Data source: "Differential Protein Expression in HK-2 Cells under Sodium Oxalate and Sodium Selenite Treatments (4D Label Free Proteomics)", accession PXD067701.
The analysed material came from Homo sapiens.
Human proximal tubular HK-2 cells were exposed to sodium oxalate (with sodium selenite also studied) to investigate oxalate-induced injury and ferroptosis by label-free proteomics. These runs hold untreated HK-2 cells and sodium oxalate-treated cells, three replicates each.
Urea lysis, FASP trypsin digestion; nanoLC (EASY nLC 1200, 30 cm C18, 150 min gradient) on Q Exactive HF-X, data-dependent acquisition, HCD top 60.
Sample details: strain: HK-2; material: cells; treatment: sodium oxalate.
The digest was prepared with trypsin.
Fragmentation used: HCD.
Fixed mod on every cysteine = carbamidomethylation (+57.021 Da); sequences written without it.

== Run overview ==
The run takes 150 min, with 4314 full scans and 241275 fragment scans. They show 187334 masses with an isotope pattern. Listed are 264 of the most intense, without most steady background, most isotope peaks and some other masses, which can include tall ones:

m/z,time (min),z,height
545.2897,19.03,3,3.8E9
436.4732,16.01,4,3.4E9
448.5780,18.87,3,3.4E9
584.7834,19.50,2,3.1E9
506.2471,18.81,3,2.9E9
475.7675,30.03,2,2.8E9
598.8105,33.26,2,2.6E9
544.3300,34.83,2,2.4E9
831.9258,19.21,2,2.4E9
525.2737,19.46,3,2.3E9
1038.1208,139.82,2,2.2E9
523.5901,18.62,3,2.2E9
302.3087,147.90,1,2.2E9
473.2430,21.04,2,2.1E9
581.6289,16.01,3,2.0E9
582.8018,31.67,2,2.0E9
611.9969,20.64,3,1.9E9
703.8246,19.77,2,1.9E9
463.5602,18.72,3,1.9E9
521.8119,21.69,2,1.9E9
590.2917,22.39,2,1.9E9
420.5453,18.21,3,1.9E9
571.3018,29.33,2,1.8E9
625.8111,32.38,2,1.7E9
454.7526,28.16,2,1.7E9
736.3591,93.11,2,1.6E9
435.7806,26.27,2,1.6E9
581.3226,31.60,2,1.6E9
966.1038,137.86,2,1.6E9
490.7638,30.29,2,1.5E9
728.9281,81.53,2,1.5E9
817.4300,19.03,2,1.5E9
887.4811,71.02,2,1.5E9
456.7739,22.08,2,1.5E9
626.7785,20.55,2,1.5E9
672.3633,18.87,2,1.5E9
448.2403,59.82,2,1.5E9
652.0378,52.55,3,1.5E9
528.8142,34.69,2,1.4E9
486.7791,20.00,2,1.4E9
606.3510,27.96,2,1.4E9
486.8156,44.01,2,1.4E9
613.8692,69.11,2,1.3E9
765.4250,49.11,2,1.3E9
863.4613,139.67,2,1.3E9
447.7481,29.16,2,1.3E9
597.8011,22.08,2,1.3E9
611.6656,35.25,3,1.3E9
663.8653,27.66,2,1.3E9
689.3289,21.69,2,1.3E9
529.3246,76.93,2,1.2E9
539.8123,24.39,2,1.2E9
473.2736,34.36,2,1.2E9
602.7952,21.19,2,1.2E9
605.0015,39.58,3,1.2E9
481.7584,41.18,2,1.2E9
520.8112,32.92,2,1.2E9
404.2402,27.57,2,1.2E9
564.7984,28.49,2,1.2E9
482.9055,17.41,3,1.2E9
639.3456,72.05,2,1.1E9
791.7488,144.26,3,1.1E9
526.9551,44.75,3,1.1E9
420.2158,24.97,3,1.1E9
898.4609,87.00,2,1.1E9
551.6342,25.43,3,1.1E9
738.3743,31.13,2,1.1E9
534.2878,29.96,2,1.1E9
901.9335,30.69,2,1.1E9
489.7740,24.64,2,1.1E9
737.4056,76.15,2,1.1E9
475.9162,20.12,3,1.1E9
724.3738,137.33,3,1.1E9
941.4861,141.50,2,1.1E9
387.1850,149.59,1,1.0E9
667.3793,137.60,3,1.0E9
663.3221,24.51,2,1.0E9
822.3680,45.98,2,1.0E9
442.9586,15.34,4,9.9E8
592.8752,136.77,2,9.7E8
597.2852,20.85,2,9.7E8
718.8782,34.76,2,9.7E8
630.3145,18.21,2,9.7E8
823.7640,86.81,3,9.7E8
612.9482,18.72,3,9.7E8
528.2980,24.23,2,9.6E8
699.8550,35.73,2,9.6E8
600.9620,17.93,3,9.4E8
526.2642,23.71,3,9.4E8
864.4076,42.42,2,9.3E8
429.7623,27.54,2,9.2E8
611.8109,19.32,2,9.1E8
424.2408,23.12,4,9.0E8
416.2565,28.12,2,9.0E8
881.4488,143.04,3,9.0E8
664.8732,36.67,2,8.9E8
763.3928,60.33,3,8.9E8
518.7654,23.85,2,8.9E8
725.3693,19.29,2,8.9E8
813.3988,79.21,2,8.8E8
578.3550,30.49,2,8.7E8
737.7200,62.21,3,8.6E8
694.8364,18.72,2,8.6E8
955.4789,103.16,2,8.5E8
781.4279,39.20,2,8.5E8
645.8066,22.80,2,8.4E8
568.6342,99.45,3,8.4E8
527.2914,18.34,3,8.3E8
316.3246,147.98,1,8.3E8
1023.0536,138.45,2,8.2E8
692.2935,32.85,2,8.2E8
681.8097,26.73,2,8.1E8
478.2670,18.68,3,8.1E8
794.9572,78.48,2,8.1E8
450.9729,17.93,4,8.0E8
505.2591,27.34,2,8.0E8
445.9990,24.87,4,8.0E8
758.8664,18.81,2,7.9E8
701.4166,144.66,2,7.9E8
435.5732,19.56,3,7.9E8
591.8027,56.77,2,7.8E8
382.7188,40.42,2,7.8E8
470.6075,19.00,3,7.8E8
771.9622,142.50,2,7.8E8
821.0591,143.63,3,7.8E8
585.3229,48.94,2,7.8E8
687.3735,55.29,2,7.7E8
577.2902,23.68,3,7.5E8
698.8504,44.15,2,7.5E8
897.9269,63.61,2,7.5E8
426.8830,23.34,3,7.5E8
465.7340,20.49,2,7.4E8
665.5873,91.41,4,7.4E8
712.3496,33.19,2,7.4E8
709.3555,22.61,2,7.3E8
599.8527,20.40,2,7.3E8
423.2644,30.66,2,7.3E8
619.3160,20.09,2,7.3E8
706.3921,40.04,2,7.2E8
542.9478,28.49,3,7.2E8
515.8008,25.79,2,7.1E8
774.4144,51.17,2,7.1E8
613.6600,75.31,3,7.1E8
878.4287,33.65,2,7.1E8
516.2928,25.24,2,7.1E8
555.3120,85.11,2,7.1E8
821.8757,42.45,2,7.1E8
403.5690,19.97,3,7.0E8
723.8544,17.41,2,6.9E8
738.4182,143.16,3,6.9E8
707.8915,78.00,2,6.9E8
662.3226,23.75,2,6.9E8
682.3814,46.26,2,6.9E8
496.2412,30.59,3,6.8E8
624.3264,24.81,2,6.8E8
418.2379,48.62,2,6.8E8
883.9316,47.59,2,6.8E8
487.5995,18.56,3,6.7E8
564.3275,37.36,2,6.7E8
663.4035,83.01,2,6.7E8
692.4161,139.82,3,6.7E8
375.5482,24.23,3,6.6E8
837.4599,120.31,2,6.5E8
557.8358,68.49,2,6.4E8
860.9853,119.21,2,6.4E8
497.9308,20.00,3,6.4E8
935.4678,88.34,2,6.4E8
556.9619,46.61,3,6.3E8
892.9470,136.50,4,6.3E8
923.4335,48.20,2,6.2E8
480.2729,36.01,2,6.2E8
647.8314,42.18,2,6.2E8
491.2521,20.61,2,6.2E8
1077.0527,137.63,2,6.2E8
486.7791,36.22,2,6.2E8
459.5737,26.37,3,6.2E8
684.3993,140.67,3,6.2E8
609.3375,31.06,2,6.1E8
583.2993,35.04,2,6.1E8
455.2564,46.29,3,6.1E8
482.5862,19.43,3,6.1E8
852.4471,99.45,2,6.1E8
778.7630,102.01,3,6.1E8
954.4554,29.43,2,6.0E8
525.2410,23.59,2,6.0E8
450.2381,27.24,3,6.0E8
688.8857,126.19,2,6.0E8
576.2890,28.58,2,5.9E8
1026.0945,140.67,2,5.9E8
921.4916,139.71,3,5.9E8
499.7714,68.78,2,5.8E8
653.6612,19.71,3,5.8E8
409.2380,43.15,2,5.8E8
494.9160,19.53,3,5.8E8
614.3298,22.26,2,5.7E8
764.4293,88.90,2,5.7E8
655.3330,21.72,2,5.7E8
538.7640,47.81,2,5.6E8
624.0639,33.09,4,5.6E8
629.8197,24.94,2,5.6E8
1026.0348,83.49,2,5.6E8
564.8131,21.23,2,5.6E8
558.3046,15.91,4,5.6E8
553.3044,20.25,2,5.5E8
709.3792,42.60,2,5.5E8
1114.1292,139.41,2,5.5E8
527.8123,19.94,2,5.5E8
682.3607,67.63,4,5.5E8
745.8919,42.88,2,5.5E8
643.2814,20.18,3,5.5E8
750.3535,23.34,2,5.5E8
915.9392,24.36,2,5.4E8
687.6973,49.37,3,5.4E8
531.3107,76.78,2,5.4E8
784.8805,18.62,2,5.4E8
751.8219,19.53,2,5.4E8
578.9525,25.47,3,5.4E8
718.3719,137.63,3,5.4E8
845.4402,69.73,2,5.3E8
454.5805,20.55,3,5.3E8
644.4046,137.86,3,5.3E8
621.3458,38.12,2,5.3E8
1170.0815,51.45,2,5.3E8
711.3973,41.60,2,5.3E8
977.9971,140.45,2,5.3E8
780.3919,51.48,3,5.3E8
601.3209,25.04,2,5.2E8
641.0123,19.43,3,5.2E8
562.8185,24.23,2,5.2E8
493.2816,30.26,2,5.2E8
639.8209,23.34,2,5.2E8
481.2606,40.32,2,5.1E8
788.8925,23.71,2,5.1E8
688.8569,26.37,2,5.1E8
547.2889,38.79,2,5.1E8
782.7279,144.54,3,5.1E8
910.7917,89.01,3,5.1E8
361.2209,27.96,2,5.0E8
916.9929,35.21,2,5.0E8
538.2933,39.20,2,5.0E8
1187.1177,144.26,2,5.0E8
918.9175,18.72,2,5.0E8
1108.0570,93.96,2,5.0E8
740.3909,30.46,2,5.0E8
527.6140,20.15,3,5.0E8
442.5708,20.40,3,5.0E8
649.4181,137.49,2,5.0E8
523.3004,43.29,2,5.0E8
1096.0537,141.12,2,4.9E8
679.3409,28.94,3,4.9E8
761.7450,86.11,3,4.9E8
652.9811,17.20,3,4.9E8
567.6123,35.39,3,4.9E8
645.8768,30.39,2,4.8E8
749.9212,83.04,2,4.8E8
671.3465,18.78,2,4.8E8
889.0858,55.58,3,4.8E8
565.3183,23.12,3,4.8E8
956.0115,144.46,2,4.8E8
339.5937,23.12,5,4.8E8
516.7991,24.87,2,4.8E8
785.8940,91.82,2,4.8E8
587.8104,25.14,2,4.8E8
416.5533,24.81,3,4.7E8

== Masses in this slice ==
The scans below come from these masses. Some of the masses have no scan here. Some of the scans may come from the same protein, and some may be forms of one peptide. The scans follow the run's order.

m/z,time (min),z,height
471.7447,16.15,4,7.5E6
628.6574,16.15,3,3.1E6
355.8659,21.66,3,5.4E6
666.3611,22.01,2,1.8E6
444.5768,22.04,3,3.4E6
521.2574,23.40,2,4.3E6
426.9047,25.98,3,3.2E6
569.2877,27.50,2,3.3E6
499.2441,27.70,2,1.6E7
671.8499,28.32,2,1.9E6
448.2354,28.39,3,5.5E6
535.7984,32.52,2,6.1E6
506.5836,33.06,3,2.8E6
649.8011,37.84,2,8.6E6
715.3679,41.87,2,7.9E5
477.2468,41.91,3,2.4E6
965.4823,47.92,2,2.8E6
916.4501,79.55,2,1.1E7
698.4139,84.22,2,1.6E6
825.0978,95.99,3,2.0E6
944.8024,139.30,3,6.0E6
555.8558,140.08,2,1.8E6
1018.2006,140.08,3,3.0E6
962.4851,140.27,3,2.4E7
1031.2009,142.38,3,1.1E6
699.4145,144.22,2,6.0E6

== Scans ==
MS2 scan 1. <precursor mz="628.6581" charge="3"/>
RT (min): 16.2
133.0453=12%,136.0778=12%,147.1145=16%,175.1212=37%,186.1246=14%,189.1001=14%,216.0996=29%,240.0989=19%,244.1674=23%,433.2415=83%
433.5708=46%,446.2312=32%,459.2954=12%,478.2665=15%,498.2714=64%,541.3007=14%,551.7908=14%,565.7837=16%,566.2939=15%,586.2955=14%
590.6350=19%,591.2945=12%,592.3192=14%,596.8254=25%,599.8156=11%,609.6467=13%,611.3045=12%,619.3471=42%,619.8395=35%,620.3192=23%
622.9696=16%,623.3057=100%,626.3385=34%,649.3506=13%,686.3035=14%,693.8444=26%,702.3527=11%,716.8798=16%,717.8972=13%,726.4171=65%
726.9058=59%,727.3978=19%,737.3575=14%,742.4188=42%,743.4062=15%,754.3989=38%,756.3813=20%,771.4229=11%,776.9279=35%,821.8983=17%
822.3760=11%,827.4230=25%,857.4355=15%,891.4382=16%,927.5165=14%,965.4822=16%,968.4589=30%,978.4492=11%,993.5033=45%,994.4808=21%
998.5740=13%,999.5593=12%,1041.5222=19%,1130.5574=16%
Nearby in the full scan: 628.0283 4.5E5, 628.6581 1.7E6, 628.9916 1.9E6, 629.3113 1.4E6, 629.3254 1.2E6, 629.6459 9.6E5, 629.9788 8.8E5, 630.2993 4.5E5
Explained peaks: 133.0453 = imm C(cam), 175.1212 = y1, 446.2312 = y7^2, 498.2714 = y4, 565.7837 = b11^2, 590.6350 = y15^3, 599.8156 = y10^2, 609.6467 = y16^3, 622.9696 = prec-NH3^3, 626.3385 = y5, 686.3035 = b7, 693.8444 = b13^2, 717.8972 = y12-NH3^2, 726.4171 = y12^2, 737.3575 = y6-NH3, 754.3989 = y6, 776.9279 = y13^2, 891.4382 = y7, 993.5033 = b10, 1130.5574 = b11
Best candidate: GGGCTPRPPIHQQPPER
Certainty: high, 90%
Other candidates: n/a

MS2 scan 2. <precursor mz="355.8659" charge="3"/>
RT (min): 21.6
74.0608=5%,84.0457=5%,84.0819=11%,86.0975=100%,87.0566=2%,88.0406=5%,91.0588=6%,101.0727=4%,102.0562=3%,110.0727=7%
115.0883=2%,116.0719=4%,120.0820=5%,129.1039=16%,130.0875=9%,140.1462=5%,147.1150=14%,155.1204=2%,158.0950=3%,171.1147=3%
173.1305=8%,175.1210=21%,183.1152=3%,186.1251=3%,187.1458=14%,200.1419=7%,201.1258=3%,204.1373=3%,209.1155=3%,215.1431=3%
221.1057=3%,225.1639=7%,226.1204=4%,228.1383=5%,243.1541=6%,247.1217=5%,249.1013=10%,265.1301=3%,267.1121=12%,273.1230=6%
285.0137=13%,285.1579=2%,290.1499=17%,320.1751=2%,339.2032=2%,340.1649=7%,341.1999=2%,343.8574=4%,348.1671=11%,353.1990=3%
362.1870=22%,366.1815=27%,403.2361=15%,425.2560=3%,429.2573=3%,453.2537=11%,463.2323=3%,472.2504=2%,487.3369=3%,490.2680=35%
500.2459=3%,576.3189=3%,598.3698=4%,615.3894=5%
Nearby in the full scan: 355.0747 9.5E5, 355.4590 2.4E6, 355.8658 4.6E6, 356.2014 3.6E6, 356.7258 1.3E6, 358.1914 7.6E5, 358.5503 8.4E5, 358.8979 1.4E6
Explained peaks: 84.0457 = imm E-H2O, 86.0975 = imm L/I, 88.0406 = imm D, 102.0562 = a1, 110.0727 = imm H, 158.0950 = y1-NH3, 173.1305 = internal LS-CO, 175.1210 = y1, 183.1152 = internal LS-H2O, 201.1258 = internal LS, 249.1013 = b2-H2O, 267.1121 = b2, 273.1230 = y2-NH3, 290.1499 = y2, 348.1671 = b3-H2O, 366.1815 = b3, 403.2361 = y3, 463.2323 = b4, 490.2680 = y4, 576.3189 = b5
Best candidate: EHVPLSLDR
Certainty: very high, 99%
Other candidates: n/a

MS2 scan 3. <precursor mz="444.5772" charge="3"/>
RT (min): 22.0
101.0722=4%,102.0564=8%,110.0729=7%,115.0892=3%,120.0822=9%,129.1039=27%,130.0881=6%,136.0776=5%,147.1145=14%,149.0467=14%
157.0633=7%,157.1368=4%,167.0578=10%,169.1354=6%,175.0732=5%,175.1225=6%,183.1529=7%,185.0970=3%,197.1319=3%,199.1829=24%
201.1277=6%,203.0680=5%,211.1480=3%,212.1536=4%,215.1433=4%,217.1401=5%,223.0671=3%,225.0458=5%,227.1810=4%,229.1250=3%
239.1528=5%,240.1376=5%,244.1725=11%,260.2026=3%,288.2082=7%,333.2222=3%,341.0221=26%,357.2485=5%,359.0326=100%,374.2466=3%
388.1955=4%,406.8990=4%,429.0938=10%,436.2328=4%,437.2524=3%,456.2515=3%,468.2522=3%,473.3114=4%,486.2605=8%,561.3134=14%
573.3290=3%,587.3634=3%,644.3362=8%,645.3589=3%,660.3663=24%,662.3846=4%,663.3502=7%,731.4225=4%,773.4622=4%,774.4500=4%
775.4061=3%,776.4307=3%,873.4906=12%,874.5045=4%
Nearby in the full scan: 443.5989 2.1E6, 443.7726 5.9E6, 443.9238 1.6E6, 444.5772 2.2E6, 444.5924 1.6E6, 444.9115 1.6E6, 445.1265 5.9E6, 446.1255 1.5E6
Explained peaks: 101.0722 = imm Q, 129.1039 = y1-H2O, 130.0881 = y1-NH3, 147.1145 = y1, 175.0732 = a2, 203.0680 = b2, 333.2222 = y3, 437.2524 = y8^2, 663.3502 = y6, 776.4307 = y7, 873.4906 = y8
Best candidate: SDQKPLGSWSVK
Certainty: high, 85%
Other candidates: n/a

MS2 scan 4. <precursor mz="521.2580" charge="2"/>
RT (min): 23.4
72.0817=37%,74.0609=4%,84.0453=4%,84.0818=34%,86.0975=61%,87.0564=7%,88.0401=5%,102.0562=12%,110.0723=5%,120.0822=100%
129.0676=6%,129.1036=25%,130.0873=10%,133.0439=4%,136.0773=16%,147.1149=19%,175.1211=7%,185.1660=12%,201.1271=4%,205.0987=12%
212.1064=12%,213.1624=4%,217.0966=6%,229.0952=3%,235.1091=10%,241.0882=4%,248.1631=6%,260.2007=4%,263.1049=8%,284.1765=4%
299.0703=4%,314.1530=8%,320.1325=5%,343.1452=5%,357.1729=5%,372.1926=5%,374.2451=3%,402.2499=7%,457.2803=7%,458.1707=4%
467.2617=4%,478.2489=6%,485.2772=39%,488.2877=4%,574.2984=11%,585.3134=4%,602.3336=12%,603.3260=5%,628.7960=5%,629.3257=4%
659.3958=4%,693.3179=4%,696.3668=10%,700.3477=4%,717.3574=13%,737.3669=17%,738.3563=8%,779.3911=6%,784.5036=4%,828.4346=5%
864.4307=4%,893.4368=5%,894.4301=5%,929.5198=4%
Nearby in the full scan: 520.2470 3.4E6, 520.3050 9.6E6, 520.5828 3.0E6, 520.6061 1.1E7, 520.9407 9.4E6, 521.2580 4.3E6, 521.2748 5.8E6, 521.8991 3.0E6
Explained peaks: 74.0609 = imm T, 84.0453 = imm E-H2O, 84.0818 = imm K-NH3, 86.0975 = imm L/I, 88.0401 = imm D, 102.0562 = imm E, 120.0822 = imm F, 129.1036 = y1-H2O, 130.0873 = y1-NH3, 147.1149 = y1, 235.1091 = a2, 248.1631 = y2, 263.1049 = b2, 320.1325 = b3, 478.2489 = y4, 574.2984 = y5-NH3, 779.3911 = y7, 894.4301 = y8
Best candidate: FDGMITETK
Certainty: moderate, 70%
Other candidates: n/a

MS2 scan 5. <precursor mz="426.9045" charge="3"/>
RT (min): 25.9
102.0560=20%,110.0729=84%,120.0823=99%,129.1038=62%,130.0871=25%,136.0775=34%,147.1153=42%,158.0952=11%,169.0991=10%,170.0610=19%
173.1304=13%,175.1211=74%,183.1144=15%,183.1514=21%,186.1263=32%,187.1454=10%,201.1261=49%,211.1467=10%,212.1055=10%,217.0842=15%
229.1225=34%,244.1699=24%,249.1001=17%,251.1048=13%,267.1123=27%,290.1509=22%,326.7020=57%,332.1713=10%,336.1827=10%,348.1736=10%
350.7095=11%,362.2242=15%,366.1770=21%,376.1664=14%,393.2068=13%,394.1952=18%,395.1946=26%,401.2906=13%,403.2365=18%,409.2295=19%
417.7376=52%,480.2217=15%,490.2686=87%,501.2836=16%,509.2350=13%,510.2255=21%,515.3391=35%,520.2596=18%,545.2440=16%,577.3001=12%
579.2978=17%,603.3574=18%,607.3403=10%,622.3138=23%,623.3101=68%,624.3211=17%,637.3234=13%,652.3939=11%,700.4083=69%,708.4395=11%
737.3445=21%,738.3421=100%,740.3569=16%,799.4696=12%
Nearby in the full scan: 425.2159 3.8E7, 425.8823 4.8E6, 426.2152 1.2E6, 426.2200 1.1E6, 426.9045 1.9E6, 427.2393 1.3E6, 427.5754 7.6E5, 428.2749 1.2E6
Against scan 2, the neutral mass is about 213.12 Da heavier. Recurring here: that scan's y1, y2, y3 and y4. Moved by the same mass: scan 2's b2 to 480.2217 (b4 here), b3 to 579.2978 (b5 here).
Explained peaks: 102.0560 = imm E, 110.0729 = imm H, 158.0952 = y1-NH3, 175.1211 = y1, 186.1263 = a2, 290.1509 = y2, 350.7095 = y6^2, 403.2365 = y3, 480.2217 = b4, 490.2686 = y4, 579.2978 = b5, 603.3574 = y5, 700.4083 = y6, 799.4696 = y7
Best candidate: NVEHVPLSLDR
Certainty: very high, 99%
Other candidates: n/a

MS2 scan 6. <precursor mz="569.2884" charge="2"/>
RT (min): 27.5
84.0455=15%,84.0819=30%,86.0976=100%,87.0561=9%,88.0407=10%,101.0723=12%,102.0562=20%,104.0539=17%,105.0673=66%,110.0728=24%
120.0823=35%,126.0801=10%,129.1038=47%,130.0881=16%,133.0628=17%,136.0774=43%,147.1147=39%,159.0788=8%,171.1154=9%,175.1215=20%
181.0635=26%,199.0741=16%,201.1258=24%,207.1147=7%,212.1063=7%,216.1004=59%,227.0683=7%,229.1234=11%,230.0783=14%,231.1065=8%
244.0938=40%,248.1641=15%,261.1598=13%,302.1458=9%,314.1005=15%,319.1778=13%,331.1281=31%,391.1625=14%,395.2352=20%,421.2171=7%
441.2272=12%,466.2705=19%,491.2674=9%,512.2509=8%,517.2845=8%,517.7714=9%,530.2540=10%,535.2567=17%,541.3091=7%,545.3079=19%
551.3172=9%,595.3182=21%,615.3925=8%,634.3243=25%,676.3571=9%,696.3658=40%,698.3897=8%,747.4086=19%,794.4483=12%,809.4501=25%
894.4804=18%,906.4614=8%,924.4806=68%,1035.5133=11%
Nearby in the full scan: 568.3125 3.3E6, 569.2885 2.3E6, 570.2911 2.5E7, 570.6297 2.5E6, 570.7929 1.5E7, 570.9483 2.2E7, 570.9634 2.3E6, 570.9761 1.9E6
Explained peaks: 84.0455 = imm Q-NH3, 86.0976 = imm L/I, 88.0407 = a1, 101.0723 = imm Q, 120.0823 = imm F, 175.1215 = y1, 216.1004 = a2, 227.0683 = b2-NH3, 244.0938 = b2, 302.1458 = y3-NH3, 319.1778 = y3, 391.1625 = b3, 535.2567 = y5, 634.3243 = y6, 747.4086 = y7, 894.4804 = y8
Best candidate: DQFLVTDSGR
Certainty: very high, 99%
Other candidates: n/a

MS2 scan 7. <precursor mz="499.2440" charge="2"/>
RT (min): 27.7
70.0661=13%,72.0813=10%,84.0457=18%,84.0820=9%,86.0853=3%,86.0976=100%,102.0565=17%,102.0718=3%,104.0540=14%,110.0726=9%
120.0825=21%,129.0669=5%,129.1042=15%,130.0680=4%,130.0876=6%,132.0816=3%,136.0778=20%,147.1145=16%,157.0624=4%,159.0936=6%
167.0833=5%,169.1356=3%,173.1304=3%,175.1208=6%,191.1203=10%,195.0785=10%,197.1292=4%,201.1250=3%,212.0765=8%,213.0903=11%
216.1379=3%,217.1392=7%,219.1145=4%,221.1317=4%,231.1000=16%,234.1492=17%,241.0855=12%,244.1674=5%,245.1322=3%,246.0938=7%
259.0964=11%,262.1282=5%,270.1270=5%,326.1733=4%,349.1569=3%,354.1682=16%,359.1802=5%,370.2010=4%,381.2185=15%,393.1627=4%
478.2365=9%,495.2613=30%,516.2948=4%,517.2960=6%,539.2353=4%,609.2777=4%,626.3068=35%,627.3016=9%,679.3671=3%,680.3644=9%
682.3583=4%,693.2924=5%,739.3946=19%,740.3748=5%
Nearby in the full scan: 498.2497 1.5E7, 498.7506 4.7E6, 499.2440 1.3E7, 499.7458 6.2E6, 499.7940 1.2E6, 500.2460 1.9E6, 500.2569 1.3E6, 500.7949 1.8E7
Explained peaks: 84.0457 = imm E-H2O, 84.0820 = imm K-NH3, 86.0976 = imm L/I, 102.0565 = a1, 104.0540 = imm M, 120.0825 = imm F, 129.1042 = y1-H2O, 130.0876 = y1-NH3, 147.1145 = y1, 216.1379 = y2-H2O, 231.1000 = a2, 234.1492 = y2, 241.0855 = b2-H2O, 246.0938 = internal MN, 259.0964 = b2, 349.1569 = internal NFS, 354.1682 = b3-H2O, 359.1802 = internal LMN, 370.2010 = y6^2, 381.2185 = y3, 393.1627 = internal MNF, 478.2365 = y4-NH3, 495.2613 = y4, 609.2777 = y5-NH3, 626.3068 = y5, 739.3946 = y6
Best candidate: EELMNFSK
Certainty: very high, 99%
Other candidates: n/a

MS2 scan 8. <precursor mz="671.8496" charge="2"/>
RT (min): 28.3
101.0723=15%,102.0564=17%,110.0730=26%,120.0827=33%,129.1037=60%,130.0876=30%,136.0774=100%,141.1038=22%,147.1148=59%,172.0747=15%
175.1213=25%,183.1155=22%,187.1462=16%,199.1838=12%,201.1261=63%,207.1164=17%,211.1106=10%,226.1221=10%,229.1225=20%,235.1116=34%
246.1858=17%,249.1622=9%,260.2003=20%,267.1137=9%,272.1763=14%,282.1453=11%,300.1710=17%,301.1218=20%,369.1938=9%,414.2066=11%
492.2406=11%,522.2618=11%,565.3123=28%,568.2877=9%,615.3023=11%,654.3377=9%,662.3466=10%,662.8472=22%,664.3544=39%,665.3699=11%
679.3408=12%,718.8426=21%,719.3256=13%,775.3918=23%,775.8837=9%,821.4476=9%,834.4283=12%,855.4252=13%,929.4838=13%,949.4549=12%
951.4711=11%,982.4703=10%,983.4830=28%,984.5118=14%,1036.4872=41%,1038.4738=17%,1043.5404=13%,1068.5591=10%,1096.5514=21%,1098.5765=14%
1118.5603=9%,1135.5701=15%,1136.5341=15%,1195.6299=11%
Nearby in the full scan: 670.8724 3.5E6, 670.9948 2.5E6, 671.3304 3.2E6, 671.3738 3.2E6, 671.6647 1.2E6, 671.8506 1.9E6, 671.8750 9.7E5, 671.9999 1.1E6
Explained peaks: 101.0723 = imm Q, 110.0730 = imm H, 120.0827 = imm F, 129.1037 = y1-H2O, 130.0876 = y1-NH3, 147.1148 = y1, 260.2003 = y2, 272.1763 = a2, 300.1710 = b2, 414.2066 = b3, 522.2618 = y8^2, 615.3023 = y9^2, 662.8472 = prec-H2O^2, 664.3544 = y5, 679.3408 = b5, 775.3918 = y6-NH3, 929.4838 = y7
Best candidate: IWNHQPCFLK
Certainty: very high, 99%
Other candidates: n/a

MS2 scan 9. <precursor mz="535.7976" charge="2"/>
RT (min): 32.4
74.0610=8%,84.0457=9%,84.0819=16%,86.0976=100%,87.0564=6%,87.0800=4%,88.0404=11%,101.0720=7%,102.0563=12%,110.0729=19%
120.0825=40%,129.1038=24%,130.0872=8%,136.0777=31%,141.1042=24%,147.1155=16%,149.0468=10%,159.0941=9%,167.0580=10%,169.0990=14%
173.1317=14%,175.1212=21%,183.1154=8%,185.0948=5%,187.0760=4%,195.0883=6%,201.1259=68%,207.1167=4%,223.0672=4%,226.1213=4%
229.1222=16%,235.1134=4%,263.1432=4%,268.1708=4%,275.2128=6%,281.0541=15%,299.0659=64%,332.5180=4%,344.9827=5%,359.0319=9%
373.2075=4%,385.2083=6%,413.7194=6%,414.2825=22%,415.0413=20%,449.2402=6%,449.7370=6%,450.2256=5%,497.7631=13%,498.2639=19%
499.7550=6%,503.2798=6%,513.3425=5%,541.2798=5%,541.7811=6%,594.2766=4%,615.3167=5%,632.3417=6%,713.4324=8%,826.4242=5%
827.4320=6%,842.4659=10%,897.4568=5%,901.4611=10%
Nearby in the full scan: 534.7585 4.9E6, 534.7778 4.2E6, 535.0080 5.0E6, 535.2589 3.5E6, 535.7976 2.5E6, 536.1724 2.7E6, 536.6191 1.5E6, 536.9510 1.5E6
Explained peaks: 84.0457 = imm E-H2O, 84.0819 = imm K-NH3, 86.0976 = imm L/I, 88.0404 = a1, 102.0563 = imm E, 129.1038 = y1-H2O, 130.0872 = y1-NH3, 147.1155 = y1, 201.1259 = a2, 229.1222 = b2, 268.1708 = internal VPA, 414.2825 = y4, 713.4324 = y7
Best candidate: DIEAEVPAVK
Certainty: moderate, 80%
Other candidates: n/a

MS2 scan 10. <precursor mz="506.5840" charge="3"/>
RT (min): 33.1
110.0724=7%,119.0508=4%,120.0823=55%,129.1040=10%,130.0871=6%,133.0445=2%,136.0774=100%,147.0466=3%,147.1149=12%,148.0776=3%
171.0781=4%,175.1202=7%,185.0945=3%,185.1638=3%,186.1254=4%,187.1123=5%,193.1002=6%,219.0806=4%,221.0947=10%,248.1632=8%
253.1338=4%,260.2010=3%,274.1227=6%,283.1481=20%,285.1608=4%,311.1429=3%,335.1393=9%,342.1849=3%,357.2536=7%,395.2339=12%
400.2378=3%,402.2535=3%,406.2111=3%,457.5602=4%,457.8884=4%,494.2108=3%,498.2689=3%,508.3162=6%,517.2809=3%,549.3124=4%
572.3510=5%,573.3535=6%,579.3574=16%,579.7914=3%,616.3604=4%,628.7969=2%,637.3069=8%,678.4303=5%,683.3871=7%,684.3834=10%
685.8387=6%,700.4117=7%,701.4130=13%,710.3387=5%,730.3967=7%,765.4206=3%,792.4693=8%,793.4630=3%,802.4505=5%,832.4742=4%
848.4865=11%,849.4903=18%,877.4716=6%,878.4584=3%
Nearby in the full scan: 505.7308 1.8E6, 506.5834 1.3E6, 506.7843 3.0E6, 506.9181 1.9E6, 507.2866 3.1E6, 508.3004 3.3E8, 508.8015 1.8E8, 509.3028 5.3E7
Explained peaks: 110.0724 = imm H, 120.0823 = imm F, 175.1202 = y1, 402.2535 = y3, 457.5602 = y12^3, 517.2809 = y4, 579.7914 = y10^2, 616.3604 = y5, 628.7969 = y11-NH3^2, 637.3069 = y11^2, 685.8387 = y12^2, 730.3967 = y6, 877.4716 = y7
Best candidate: FPDSGHFNVDNIR
Certainty: high, 95%
Other candidates: n/a

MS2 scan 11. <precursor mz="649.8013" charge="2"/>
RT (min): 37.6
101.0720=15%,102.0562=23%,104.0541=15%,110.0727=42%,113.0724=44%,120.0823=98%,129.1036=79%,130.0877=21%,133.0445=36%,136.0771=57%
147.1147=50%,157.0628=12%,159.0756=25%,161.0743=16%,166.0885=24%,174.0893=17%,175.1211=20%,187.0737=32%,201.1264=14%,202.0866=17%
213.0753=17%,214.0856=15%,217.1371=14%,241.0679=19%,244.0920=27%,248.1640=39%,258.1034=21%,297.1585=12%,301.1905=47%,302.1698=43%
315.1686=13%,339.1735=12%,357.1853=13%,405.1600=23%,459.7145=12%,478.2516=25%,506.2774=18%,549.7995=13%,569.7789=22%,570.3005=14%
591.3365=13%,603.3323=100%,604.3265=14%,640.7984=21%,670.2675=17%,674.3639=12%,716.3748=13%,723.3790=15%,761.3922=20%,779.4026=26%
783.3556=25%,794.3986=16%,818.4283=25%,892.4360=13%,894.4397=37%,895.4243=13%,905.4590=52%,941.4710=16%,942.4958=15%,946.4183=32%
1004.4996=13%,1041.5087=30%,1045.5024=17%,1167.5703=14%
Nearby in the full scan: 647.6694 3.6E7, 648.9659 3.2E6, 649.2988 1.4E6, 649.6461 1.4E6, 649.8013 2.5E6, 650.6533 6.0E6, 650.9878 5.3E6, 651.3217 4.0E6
Explained peaks: 102.0562 = imm E, 104.0541 = imm M, 120.0823 = imm F, 129.1036 = y1-H2O, 130.0877 = y1-NH3, 133.0445 = a1, 147.1147 = y1, 248.1640 = y2, 405.1600 = b3, 478.2516 = y4, 569.7789 = y10^2, 591.3365 = y5, 640.7984 = prec-H2O^2, 761.3922 = y7-H2O, 779.4026 = y7, 894.4397 = y8, 1041.5087 = y9
Best candidate: CPFDGMITETK
Certainty: very high, 99%
Other candidates: n/a

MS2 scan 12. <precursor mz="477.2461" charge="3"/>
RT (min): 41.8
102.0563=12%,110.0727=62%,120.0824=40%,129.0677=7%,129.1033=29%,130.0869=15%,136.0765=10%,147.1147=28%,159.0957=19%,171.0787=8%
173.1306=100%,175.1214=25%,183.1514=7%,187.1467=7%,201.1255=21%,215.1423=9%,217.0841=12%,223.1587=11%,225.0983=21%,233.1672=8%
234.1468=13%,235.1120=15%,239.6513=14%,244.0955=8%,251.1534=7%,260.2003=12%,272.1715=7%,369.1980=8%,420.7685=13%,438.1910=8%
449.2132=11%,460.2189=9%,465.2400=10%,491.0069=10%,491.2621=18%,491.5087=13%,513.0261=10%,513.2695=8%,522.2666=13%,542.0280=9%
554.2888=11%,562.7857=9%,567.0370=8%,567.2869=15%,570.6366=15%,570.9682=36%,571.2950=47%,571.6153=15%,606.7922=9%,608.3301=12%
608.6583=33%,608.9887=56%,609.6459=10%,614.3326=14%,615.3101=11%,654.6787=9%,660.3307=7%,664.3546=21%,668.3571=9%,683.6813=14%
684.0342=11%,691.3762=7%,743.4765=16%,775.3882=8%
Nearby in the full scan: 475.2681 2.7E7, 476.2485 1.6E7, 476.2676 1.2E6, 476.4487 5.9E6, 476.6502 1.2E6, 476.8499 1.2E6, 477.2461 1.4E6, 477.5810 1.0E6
Against scan 8, this peptide measures about 87.03 Da heavier. Shared peaks include scan 8's y1, y2, y5, y8^2 and y9^2.
Explained peaks: 110.0727 = imm H, 120.0824 = imm F, 129.1033 = y1-H2O, 130.0869 = y1-NH3, 147.1147 = y1, 159.0957 = imm W, 173.1306 = a2, 201.1255 = b2, 260.2003 = y2, 369.1980 = b3-H2O, 438.1910 = internal WNH, 465.2400 = y7^2, 522.2666 = y8^2, 606.7922 = y9-NH3^2, 615.3101 = y9^2, 664.3546 = y5, 775.3882 = y6-NH3
Best candidate: SIWNHQPCFLK
Certainty: very high, 99%
Other candidates: n/a

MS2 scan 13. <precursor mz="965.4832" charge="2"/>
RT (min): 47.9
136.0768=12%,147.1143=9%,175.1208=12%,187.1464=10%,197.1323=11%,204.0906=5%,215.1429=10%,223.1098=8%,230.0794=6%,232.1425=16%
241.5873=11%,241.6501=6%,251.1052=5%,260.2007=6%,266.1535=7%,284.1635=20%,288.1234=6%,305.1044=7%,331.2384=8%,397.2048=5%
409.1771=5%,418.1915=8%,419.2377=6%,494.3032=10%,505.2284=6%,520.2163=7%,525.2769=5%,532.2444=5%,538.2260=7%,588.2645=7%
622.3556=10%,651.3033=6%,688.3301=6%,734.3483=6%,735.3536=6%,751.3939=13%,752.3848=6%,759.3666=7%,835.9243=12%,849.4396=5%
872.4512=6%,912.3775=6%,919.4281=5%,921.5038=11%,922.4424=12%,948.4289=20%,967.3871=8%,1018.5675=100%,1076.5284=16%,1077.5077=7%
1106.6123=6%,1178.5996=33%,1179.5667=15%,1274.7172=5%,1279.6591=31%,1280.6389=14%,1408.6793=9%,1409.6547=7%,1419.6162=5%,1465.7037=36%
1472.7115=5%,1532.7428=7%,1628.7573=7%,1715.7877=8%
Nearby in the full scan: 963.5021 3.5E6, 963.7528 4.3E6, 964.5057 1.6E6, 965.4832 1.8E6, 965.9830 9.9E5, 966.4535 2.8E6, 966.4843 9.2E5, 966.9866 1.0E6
Explained peaks: 136.0768 = imm Y, 147.1143 = y1, 187.1464 = a2, 197.1323 = b2-H2O, 215.1429 = b2, 223.1098 = internal SY-CO, 251.1052 = internal SY, 260.2007 = y2, 284.1635 = b3-H2O, 288.1234 = internal GET, 331.2384 = y3, 409.1771 = internal TSYG, 494.3032 = y4, 622.3556 = y5, 651.3033 = b6, 688.3301 = internal PGLEQY, 734.3483 = b7-H2O, 751.3939 = y6, 912.3775 = b8, 921.5038 = y8, 1018.5675 = y9, 1178.5996 = y10, 1179.5667 = b11, 1279.6591 = y11, 1408.6793 = y12, 1419.6162 = b13-NH3, 1465.7037 = y13, 1628.7573 = y14, 1715.7877 = y15
Best candidate: ITSYGETCPGLEQYAIK
Certainty: very high, 99%
Other candidates: n/a

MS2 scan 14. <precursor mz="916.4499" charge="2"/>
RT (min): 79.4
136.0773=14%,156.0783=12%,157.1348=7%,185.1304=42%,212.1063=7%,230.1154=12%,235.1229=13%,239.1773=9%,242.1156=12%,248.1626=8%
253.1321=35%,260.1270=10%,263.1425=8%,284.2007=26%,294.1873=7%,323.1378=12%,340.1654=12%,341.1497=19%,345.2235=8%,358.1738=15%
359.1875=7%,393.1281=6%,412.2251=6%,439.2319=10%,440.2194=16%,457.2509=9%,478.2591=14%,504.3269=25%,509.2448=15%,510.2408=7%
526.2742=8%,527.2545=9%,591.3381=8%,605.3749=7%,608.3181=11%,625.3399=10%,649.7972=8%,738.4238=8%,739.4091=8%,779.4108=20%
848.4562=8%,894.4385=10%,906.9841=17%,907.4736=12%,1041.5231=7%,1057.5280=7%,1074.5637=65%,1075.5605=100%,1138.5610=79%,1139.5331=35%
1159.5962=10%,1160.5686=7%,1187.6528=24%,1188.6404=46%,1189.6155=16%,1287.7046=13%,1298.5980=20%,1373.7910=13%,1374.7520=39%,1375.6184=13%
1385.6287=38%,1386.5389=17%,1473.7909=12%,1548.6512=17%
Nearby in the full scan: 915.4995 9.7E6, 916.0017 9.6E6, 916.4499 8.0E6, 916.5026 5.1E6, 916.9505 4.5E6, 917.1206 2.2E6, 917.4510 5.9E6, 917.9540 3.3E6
Compared with scan 11, this peptide measures about 533.30 Da heavier. Shared peaks include that scan's y2, y4, y5, y7, y8 and y9.
Explained peaks: 136.0773 = imm Y, 157.1348 = a2, 185.1304 = b2, 248.1626 = y2, 284.2007 = b3, 478.2591 = y4, 591.3381 = y5, 649.7972 = y11^2, 779.4108 = y7, 894.4385 = y8, 1041.5231 = y9, 1138.5610 = y10, 1298.5980 = y11, 1385.6287 = y12
Best candidate: IAVYSCPFDGMITETK
Certainty: very high, 99%
Other candidates: n/a
Another precursor seems to contribute: QTQVSVLPEGGETPLFK/2 at m/z 915.50, with 230.1154 = b2, 294.1873 = y2, 504.3269 = y4, 605.3749 = y5, 1074.5637 = y10, 1187.6528 = y11

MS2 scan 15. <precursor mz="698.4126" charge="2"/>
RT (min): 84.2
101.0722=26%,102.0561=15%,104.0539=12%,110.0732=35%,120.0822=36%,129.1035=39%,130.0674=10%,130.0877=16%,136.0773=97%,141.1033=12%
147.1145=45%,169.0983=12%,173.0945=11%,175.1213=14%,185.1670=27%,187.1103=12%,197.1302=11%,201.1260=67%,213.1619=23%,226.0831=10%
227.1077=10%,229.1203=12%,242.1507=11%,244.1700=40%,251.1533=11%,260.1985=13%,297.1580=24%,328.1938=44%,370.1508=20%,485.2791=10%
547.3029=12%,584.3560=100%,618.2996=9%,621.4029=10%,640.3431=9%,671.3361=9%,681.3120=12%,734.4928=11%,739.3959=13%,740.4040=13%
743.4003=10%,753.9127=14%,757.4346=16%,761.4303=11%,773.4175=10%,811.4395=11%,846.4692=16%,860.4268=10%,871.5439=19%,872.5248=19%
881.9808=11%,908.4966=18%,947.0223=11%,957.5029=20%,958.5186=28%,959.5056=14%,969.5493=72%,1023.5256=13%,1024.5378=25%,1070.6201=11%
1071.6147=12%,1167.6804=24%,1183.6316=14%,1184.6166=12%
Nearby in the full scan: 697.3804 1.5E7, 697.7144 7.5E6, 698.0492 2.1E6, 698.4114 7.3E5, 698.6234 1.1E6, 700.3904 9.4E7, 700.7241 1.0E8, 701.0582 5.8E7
Explained peaks: 101.0722 = imm Q, 110.0732 = imm H, 120.0822 = imm F, 129.1035 = y1-H2O, 130.0877 = y1-NH3, 147.1145 = y1, 201.1260 = a2, 229.1203 = b2, 260.1985 = y2, 297.1580 = internal PAQ, 547.3029 = internal PAQHI, 584.3560 = y10^2, 621.4029 = y5, 734.4928 = y6, 871.5439 = y7, 1070.6201 = y9, 1071.6147 = y9 isotope, 1167.6804 = y10
Best candidate: DIPAQHITLFLK
Certainty: very high, 99%
Other candidates: n/a

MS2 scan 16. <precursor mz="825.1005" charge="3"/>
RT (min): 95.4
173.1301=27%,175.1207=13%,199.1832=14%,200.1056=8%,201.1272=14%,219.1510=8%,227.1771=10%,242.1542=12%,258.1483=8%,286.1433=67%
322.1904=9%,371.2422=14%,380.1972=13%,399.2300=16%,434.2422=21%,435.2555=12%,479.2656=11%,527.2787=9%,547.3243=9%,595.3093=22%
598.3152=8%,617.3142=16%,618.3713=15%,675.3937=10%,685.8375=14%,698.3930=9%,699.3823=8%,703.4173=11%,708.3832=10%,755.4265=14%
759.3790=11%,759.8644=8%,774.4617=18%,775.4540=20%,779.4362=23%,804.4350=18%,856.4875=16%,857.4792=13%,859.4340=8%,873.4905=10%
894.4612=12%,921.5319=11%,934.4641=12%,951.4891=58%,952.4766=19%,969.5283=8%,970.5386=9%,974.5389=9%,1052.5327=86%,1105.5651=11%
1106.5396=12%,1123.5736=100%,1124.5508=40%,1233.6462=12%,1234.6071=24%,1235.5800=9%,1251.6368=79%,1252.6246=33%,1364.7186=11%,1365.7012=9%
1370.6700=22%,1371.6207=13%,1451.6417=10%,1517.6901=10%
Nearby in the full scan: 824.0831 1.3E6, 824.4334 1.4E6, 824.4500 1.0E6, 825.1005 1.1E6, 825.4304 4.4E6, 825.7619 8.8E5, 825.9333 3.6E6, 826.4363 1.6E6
Explained peaks: 175.1207 = y1, 199.1832 = a2, 227.1771 = b2, 527.2787 = y9-H2O^2, 685.8375 = y12^2, 759.3790 = y13^2, 859.4340 = y15^2, 1370.6700 = y12, 1517.6901 = y13
Best candidate: LIAQACVSIFPDSGHFNVDNIR
Certainty: low, 60%
Other candidates: n/a
Another precursor seems to contribute: ADVIQATGDAICIFR/2 at m/z 825.43, with 286.1433 = b3, 322.1904 = y2, 399.2300 = b4, 595.3093 = y4, 779.4362 = y6, 894.4612 = y7, 951.4891 = y8, 1052.5327 = y9, 1123.5736 = y10, 1251.6368 = y11, 1364.7186 = y12

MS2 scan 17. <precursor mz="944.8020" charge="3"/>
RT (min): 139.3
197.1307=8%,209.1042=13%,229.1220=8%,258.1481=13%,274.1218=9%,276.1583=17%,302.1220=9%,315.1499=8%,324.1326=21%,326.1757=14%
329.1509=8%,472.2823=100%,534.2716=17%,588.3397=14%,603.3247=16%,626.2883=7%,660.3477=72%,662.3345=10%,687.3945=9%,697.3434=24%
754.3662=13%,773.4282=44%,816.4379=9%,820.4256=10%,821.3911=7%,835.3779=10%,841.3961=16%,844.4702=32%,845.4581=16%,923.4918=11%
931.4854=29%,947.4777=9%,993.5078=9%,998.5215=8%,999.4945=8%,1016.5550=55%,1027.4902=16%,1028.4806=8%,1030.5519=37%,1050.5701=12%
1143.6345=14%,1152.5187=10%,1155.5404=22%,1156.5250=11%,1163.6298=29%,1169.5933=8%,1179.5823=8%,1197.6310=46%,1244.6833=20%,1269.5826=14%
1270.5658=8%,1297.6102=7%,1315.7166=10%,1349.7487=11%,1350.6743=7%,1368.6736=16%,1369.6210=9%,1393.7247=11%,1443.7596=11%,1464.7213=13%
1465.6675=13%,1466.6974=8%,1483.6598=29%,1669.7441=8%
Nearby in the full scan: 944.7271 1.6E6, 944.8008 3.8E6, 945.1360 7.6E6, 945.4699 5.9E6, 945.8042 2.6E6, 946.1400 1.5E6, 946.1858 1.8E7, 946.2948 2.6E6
Explained peaks: 197.1307 = internal PV, 209.1042 = b2, 229.1220 = internal VE, 258.1481 = y2-H2O, 274.1218 = internal SW, 276.1583 = y2, 315.1499 = internal WQ, 324.1326 = b3, 326.1757 = internal DPL, 329.1509 = internal GGVD, 472.2823 = y4, 534.2716 = b5, 603.3247 = y5, 626.2883 = b12-H2O^2, 660.3477 = y6, 697.3434 = b6, 754.3662 = b7, 773.4282 = y7, 835.3779 = b15^2, 841.3961 = b8, 844.4702 = y8, 1016.5550 = y10, 1027.4902 = b9, 1155.5404 = b10, 1163.6298 = y11, 1269.5826 = b12, 1368.6736 = b13, 1464.7213 = y13, 1465.6675 = b14-H2O, 1483.6598 = b14, 1669.7441 = b15
Best candidate: AHDPLYGSWQGGVDWFATAIGMPVEK
Certainty: very high, 99%
Other candidates: n/a

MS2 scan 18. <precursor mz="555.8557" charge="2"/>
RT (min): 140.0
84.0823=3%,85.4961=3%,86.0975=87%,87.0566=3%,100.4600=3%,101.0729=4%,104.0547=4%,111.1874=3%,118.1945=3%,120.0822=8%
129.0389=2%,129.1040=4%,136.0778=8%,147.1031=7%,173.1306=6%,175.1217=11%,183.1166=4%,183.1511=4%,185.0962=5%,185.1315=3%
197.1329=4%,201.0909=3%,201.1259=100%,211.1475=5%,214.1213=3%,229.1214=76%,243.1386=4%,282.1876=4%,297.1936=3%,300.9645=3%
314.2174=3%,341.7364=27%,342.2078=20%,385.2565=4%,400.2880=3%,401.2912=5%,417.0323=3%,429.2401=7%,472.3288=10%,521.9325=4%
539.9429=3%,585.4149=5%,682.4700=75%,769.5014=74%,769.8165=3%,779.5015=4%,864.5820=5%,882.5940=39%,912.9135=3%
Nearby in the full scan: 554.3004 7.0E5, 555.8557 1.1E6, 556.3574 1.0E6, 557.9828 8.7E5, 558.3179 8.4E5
Explained peaks: 86.0975 = imm L/I, 175.1217 = y1, 183.1511 = internal PL-CO, 185.0962 = internal SP, 185.1315 = internal LA, 201.1259 = a2, 211.1475 = internal PL, 229.1214 = b2, 282.1876 = internal PLA, 314.2174 = a3, 341.7364 = y6^2, 342.2078 = b3, 385.2565 = y7^2, 401.2912 = y3, 429.2401 = b4, 472.3288 = y4, 585.4149 = y5, 682.4700 = y6, 769.5014 = y7, 864.5820 = y8-H2O, 882.5940 = y8
Best candidate: DLLSPLALLR
Certainty: very high, 99%
Other candidates: n/a

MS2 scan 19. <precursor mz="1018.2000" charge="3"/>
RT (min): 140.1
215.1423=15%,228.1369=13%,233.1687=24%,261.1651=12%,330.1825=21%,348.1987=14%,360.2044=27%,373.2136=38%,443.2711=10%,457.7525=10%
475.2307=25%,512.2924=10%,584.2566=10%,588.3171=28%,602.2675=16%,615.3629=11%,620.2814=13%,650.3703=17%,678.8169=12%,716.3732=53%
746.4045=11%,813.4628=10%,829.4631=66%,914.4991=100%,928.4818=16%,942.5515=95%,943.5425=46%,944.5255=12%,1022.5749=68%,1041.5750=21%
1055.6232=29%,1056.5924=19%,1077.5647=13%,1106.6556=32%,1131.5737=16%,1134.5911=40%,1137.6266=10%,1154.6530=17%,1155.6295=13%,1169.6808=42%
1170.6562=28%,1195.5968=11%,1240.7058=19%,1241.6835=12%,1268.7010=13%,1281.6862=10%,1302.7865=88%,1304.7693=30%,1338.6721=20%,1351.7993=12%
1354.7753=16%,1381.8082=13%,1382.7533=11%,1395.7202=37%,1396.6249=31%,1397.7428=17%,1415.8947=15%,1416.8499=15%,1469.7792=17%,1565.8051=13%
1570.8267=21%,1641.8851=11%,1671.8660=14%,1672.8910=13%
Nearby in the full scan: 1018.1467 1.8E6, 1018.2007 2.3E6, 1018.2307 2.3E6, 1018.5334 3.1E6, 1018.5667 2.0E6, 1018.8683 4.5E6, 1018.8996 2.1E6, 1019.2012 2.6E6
Explained peaks: 233.1687 = a2, 330.1825 = b3-H2O, 348.1987 = b3, 373.2136 = y3, 443.2711 = b4-H2O, 1022.5749 = y9, 1641.8851 = y14
Best candidate: FISLMSLSSDGCIYETLIPIRPADPEK
Certainty: low, 60%
Other candidates: n/a

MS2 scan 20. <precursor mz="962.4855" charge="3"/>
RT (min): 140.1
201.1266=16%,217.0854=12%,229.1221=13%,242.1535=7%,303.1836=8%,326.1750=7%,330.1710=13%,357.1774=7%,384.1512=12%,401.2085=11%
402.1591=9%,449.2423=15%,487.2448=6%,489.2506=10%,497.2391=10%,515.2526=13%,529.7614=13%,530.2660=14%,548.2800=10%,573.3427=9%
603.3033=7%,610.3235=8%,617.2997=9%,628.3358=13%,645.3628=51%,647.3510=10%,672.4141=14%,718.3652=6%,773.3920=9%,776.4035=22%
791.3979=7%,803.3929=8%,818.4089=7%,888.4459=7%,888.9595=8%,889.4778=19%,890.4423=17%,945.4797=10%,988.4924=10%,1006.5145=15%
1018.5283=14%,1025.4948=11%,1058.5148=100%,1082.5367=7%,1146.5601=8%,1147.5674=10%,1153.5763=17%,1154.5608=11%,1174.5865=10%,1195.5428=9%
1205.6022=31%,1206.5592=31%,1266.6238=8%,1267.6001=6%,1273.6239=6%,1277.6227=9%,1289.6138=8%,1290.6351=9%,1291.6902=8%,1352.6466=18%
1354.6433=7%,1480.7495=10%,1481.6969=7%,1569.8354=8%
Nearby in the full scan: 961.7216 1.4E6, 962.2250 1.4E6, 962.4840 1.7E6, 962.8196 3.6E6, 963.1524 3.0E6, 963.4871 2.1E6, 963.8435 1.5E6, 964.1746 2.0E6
Explained peaks: 217.0854 = b2, 303.1836 = y2, 330.1710 = b3, 401.2085 = b4, 489.2506 = y4, 529.7614 = y9^2, 530.2660 = b5-H2O, 548.2800 = b5, 603.3033 = y10^2, 617.2997 = y5, 647.3510 = b6, 803.3929 = y6, 888.9595 = y15-H2O^2, 1025.4948 = y18-NH3^2, 1058.5148 = y9, 1205.6022 = y10, 1291.6902 = b13, 1352.6466 = y11, 1481.6969 = y12
Best candidate: SEIAFVATGTNLSLQ(deam)FFPASWQGEQR
Certainty: moderate, 70%
Other candidates: SEIAFVATGTN(deam)LSLQFFPASWQGEQR [very low, 15%]

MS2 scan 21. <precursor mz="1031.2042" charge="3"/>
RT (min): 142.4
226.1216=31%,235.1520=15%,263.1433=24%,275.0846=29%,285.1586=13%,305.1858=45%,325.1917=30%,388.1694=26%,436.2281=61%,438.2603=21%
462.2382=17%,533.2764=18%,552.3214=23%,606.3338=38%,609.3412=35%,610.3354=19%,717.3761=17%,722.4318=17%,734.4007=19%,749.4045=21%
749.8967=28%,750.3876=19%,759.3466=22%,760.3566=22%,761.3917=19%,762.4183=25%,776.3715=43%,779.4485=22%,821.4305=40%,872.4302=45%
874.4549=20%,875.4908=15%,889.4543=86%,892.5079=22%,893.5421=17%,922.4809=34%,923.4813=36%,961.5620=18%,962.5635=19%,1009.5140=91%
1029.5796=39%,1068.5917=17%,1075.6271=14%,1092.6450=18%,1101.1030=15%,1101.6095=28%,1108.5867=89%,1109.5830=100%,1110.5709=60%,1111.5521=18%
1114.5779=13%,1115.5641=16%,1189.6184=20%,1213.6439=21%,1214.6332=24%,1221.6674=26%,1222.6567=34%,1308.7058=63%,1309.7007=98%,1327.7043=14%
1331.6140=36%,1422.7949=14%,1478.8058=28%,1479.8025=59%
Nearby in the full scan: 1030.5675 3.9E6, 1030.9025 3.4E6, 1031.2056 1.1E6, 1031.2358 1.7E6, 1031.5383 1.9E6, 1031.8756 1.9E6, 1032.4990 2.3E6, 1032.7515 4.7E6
Explained peaks: 275.0846 = b2, 388.1694 = b3, 717.3761 = b12-H2O^2, 760.3566 = b6, 761.3917 = b13-NH3^2, 1029.5796 = y9, 1109.5830 = y19^2, 1189.6184 = y10, 1222.6567 = y21^2
Best candidate: NCLMQLIQTHVLSYSLCPDLMEIALK via the M+1 peak
Certainty: high, 85%
Other candidates: n/a

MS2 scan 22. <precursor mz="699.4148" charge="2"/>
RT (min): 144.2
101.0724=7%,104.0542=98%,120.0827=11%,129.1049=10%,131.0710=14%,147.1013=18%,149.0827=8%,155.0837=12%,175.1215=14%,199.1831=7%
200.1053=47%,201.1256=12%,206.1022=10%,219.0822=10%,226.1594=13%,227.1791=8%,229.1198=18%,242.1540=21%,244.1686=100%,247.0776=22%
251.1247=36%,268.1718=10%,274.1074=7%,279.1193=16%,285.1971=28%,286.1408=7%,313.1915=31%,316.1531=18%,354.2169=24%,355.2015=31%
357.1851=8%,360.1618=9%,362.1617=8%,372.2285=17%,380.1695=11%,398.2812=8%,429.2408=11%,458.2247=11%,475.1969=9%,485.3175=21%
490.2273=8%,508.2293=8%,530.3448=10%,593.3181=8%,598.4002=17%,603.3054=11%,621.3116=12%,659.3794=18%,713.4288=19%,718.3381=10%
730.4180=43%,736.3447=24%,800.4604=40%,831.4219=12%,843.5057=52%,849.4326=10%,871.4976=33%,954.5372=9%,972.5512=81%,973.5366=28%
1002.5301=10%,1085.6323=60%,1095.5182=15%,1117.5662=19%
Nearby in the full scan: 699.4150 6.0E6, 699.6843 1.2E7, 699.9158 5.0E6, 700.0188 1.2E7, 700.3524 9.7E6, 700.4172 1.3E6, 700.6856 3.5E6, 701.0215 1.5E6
Explained peaks: 101.0724 = a2, 175.1215 = y1, 200.1053 = b3, 242.1540 = internal GAL, 285.1971 = a4, 313.1915 = b4, 659.3794 = y5, 730.4180 = y6, 843.5057 = y7, 954.5372 = y8-H2O, 972.5512 = y8, 1085.6323 = y9
Best candidate: AGALLELAEELLR
Certainty: very high, 99%
Other candidates: n/a

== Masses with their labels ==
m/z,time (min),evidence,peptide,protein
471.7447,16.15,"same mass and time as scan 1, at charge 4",GGGCTPRPPIHQQPPER,MFSD10
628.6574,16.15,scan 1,GGGCTPRPPIHQQPPER,MFSD10
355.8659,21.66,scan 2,EHVPLSLDR,PSMB1
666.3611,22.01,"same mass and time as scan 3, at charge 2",SDQKPLGSWSVK,NOL11
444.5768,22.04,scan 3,SDQKPLGSWSVK,NOL11
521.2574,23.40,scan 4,FDGMITETK (uncertain),"CCT8, if the peptide is right"
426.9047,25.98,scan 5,NVEHVPLSLDR,PSMB1
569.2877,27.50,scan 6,DQFLVTDSGR,NOL11
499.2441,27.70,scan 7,EELMNFSK,CCT8
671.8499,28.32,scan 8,IWNHQPCFLK,LMAN2
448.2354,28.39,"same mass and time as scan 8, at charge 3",IWNHQPCFLK,LMAN2
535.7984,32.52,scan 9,DIEAEVPAVK (uncertain),"CCT8, if the peptide is right"
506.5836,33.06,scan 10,FPDSGHFNVDNIR,CCT8
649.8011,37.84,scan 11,CPFDGMITETK,CCT8
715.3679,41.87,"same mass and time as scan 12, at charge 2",SIWNHQPCFLK,LMAN2
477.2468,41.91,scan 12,SIWNHQPCFLK,LMAN2
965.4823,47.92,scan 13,ITSYGETCPGLEQYAIK,CCT8
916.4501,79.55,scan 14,IAVYSCPFDGMITETK,CCT8
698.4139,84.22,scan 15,DIPAQHITLFLK,NOL11
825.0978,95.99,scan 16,LIAQACVSIFPDSGHFNVDNIR (uncertain),"CCT8, if the peptide is right"
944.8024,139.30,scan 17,AHDPLYGSWQGGVDWFATAIGMPVEK,MFSD10
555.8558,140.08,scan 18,DLLSPLALLR,MFSD10
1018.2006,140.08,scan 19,FISLMSLSSDGCIYETLIPIRPADPEK (uncertain),"NOL11, if the peptide is right"
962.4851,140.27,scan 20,SEIAFVATGTNLSLQ(deam)FFPASWQGEQR (uncertain),CBFB
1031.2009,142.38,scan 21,NCLMQLIQTHVLSYSLCPDLMEIALK via the M+1 peak,NOL11
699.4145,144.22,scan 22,AGALLELAEELLR,CCT8

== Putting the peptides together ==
- Scans 1, 17 and 18: 3 peptides of Major facilitator superfamily domain-containing protein 10 (MFSD10, Q14728). These scans cover residues 6-22, 56-81 and 244-253 of its 455 residues.
- Scans 2 and 5: 2 peptides of Proteasome subunit beta type-1 (PSMB1, P20618). These scans cover residues 188-198 of its 241 residues.
- Scans 3, 6, 15 and 21: 4 peptides of Nucleolar protein 11 (NOL11, Q9H8H0). These scans cover residues 32-41, 49-60, 454-479 and 607-618 of its 719 residues. Scan 19 may belong here too.
- Scans 7, 10, 11, 13, 14 and 22: 6 peptides of T-complex protein 1 subunit theta (CCT8, P50990). These scans cover residues 108-120, 191-203, 239-254, 263-270 and 423-439 of its 548 residues. Scans 4, 9 and 16 may belong here too.
- Scans 8 and 12: 2 peptides of Vesicular integral-membrane protein VIP36 (LMAN2, Q12907). These scans cover residues 100-110 of its 356 residues.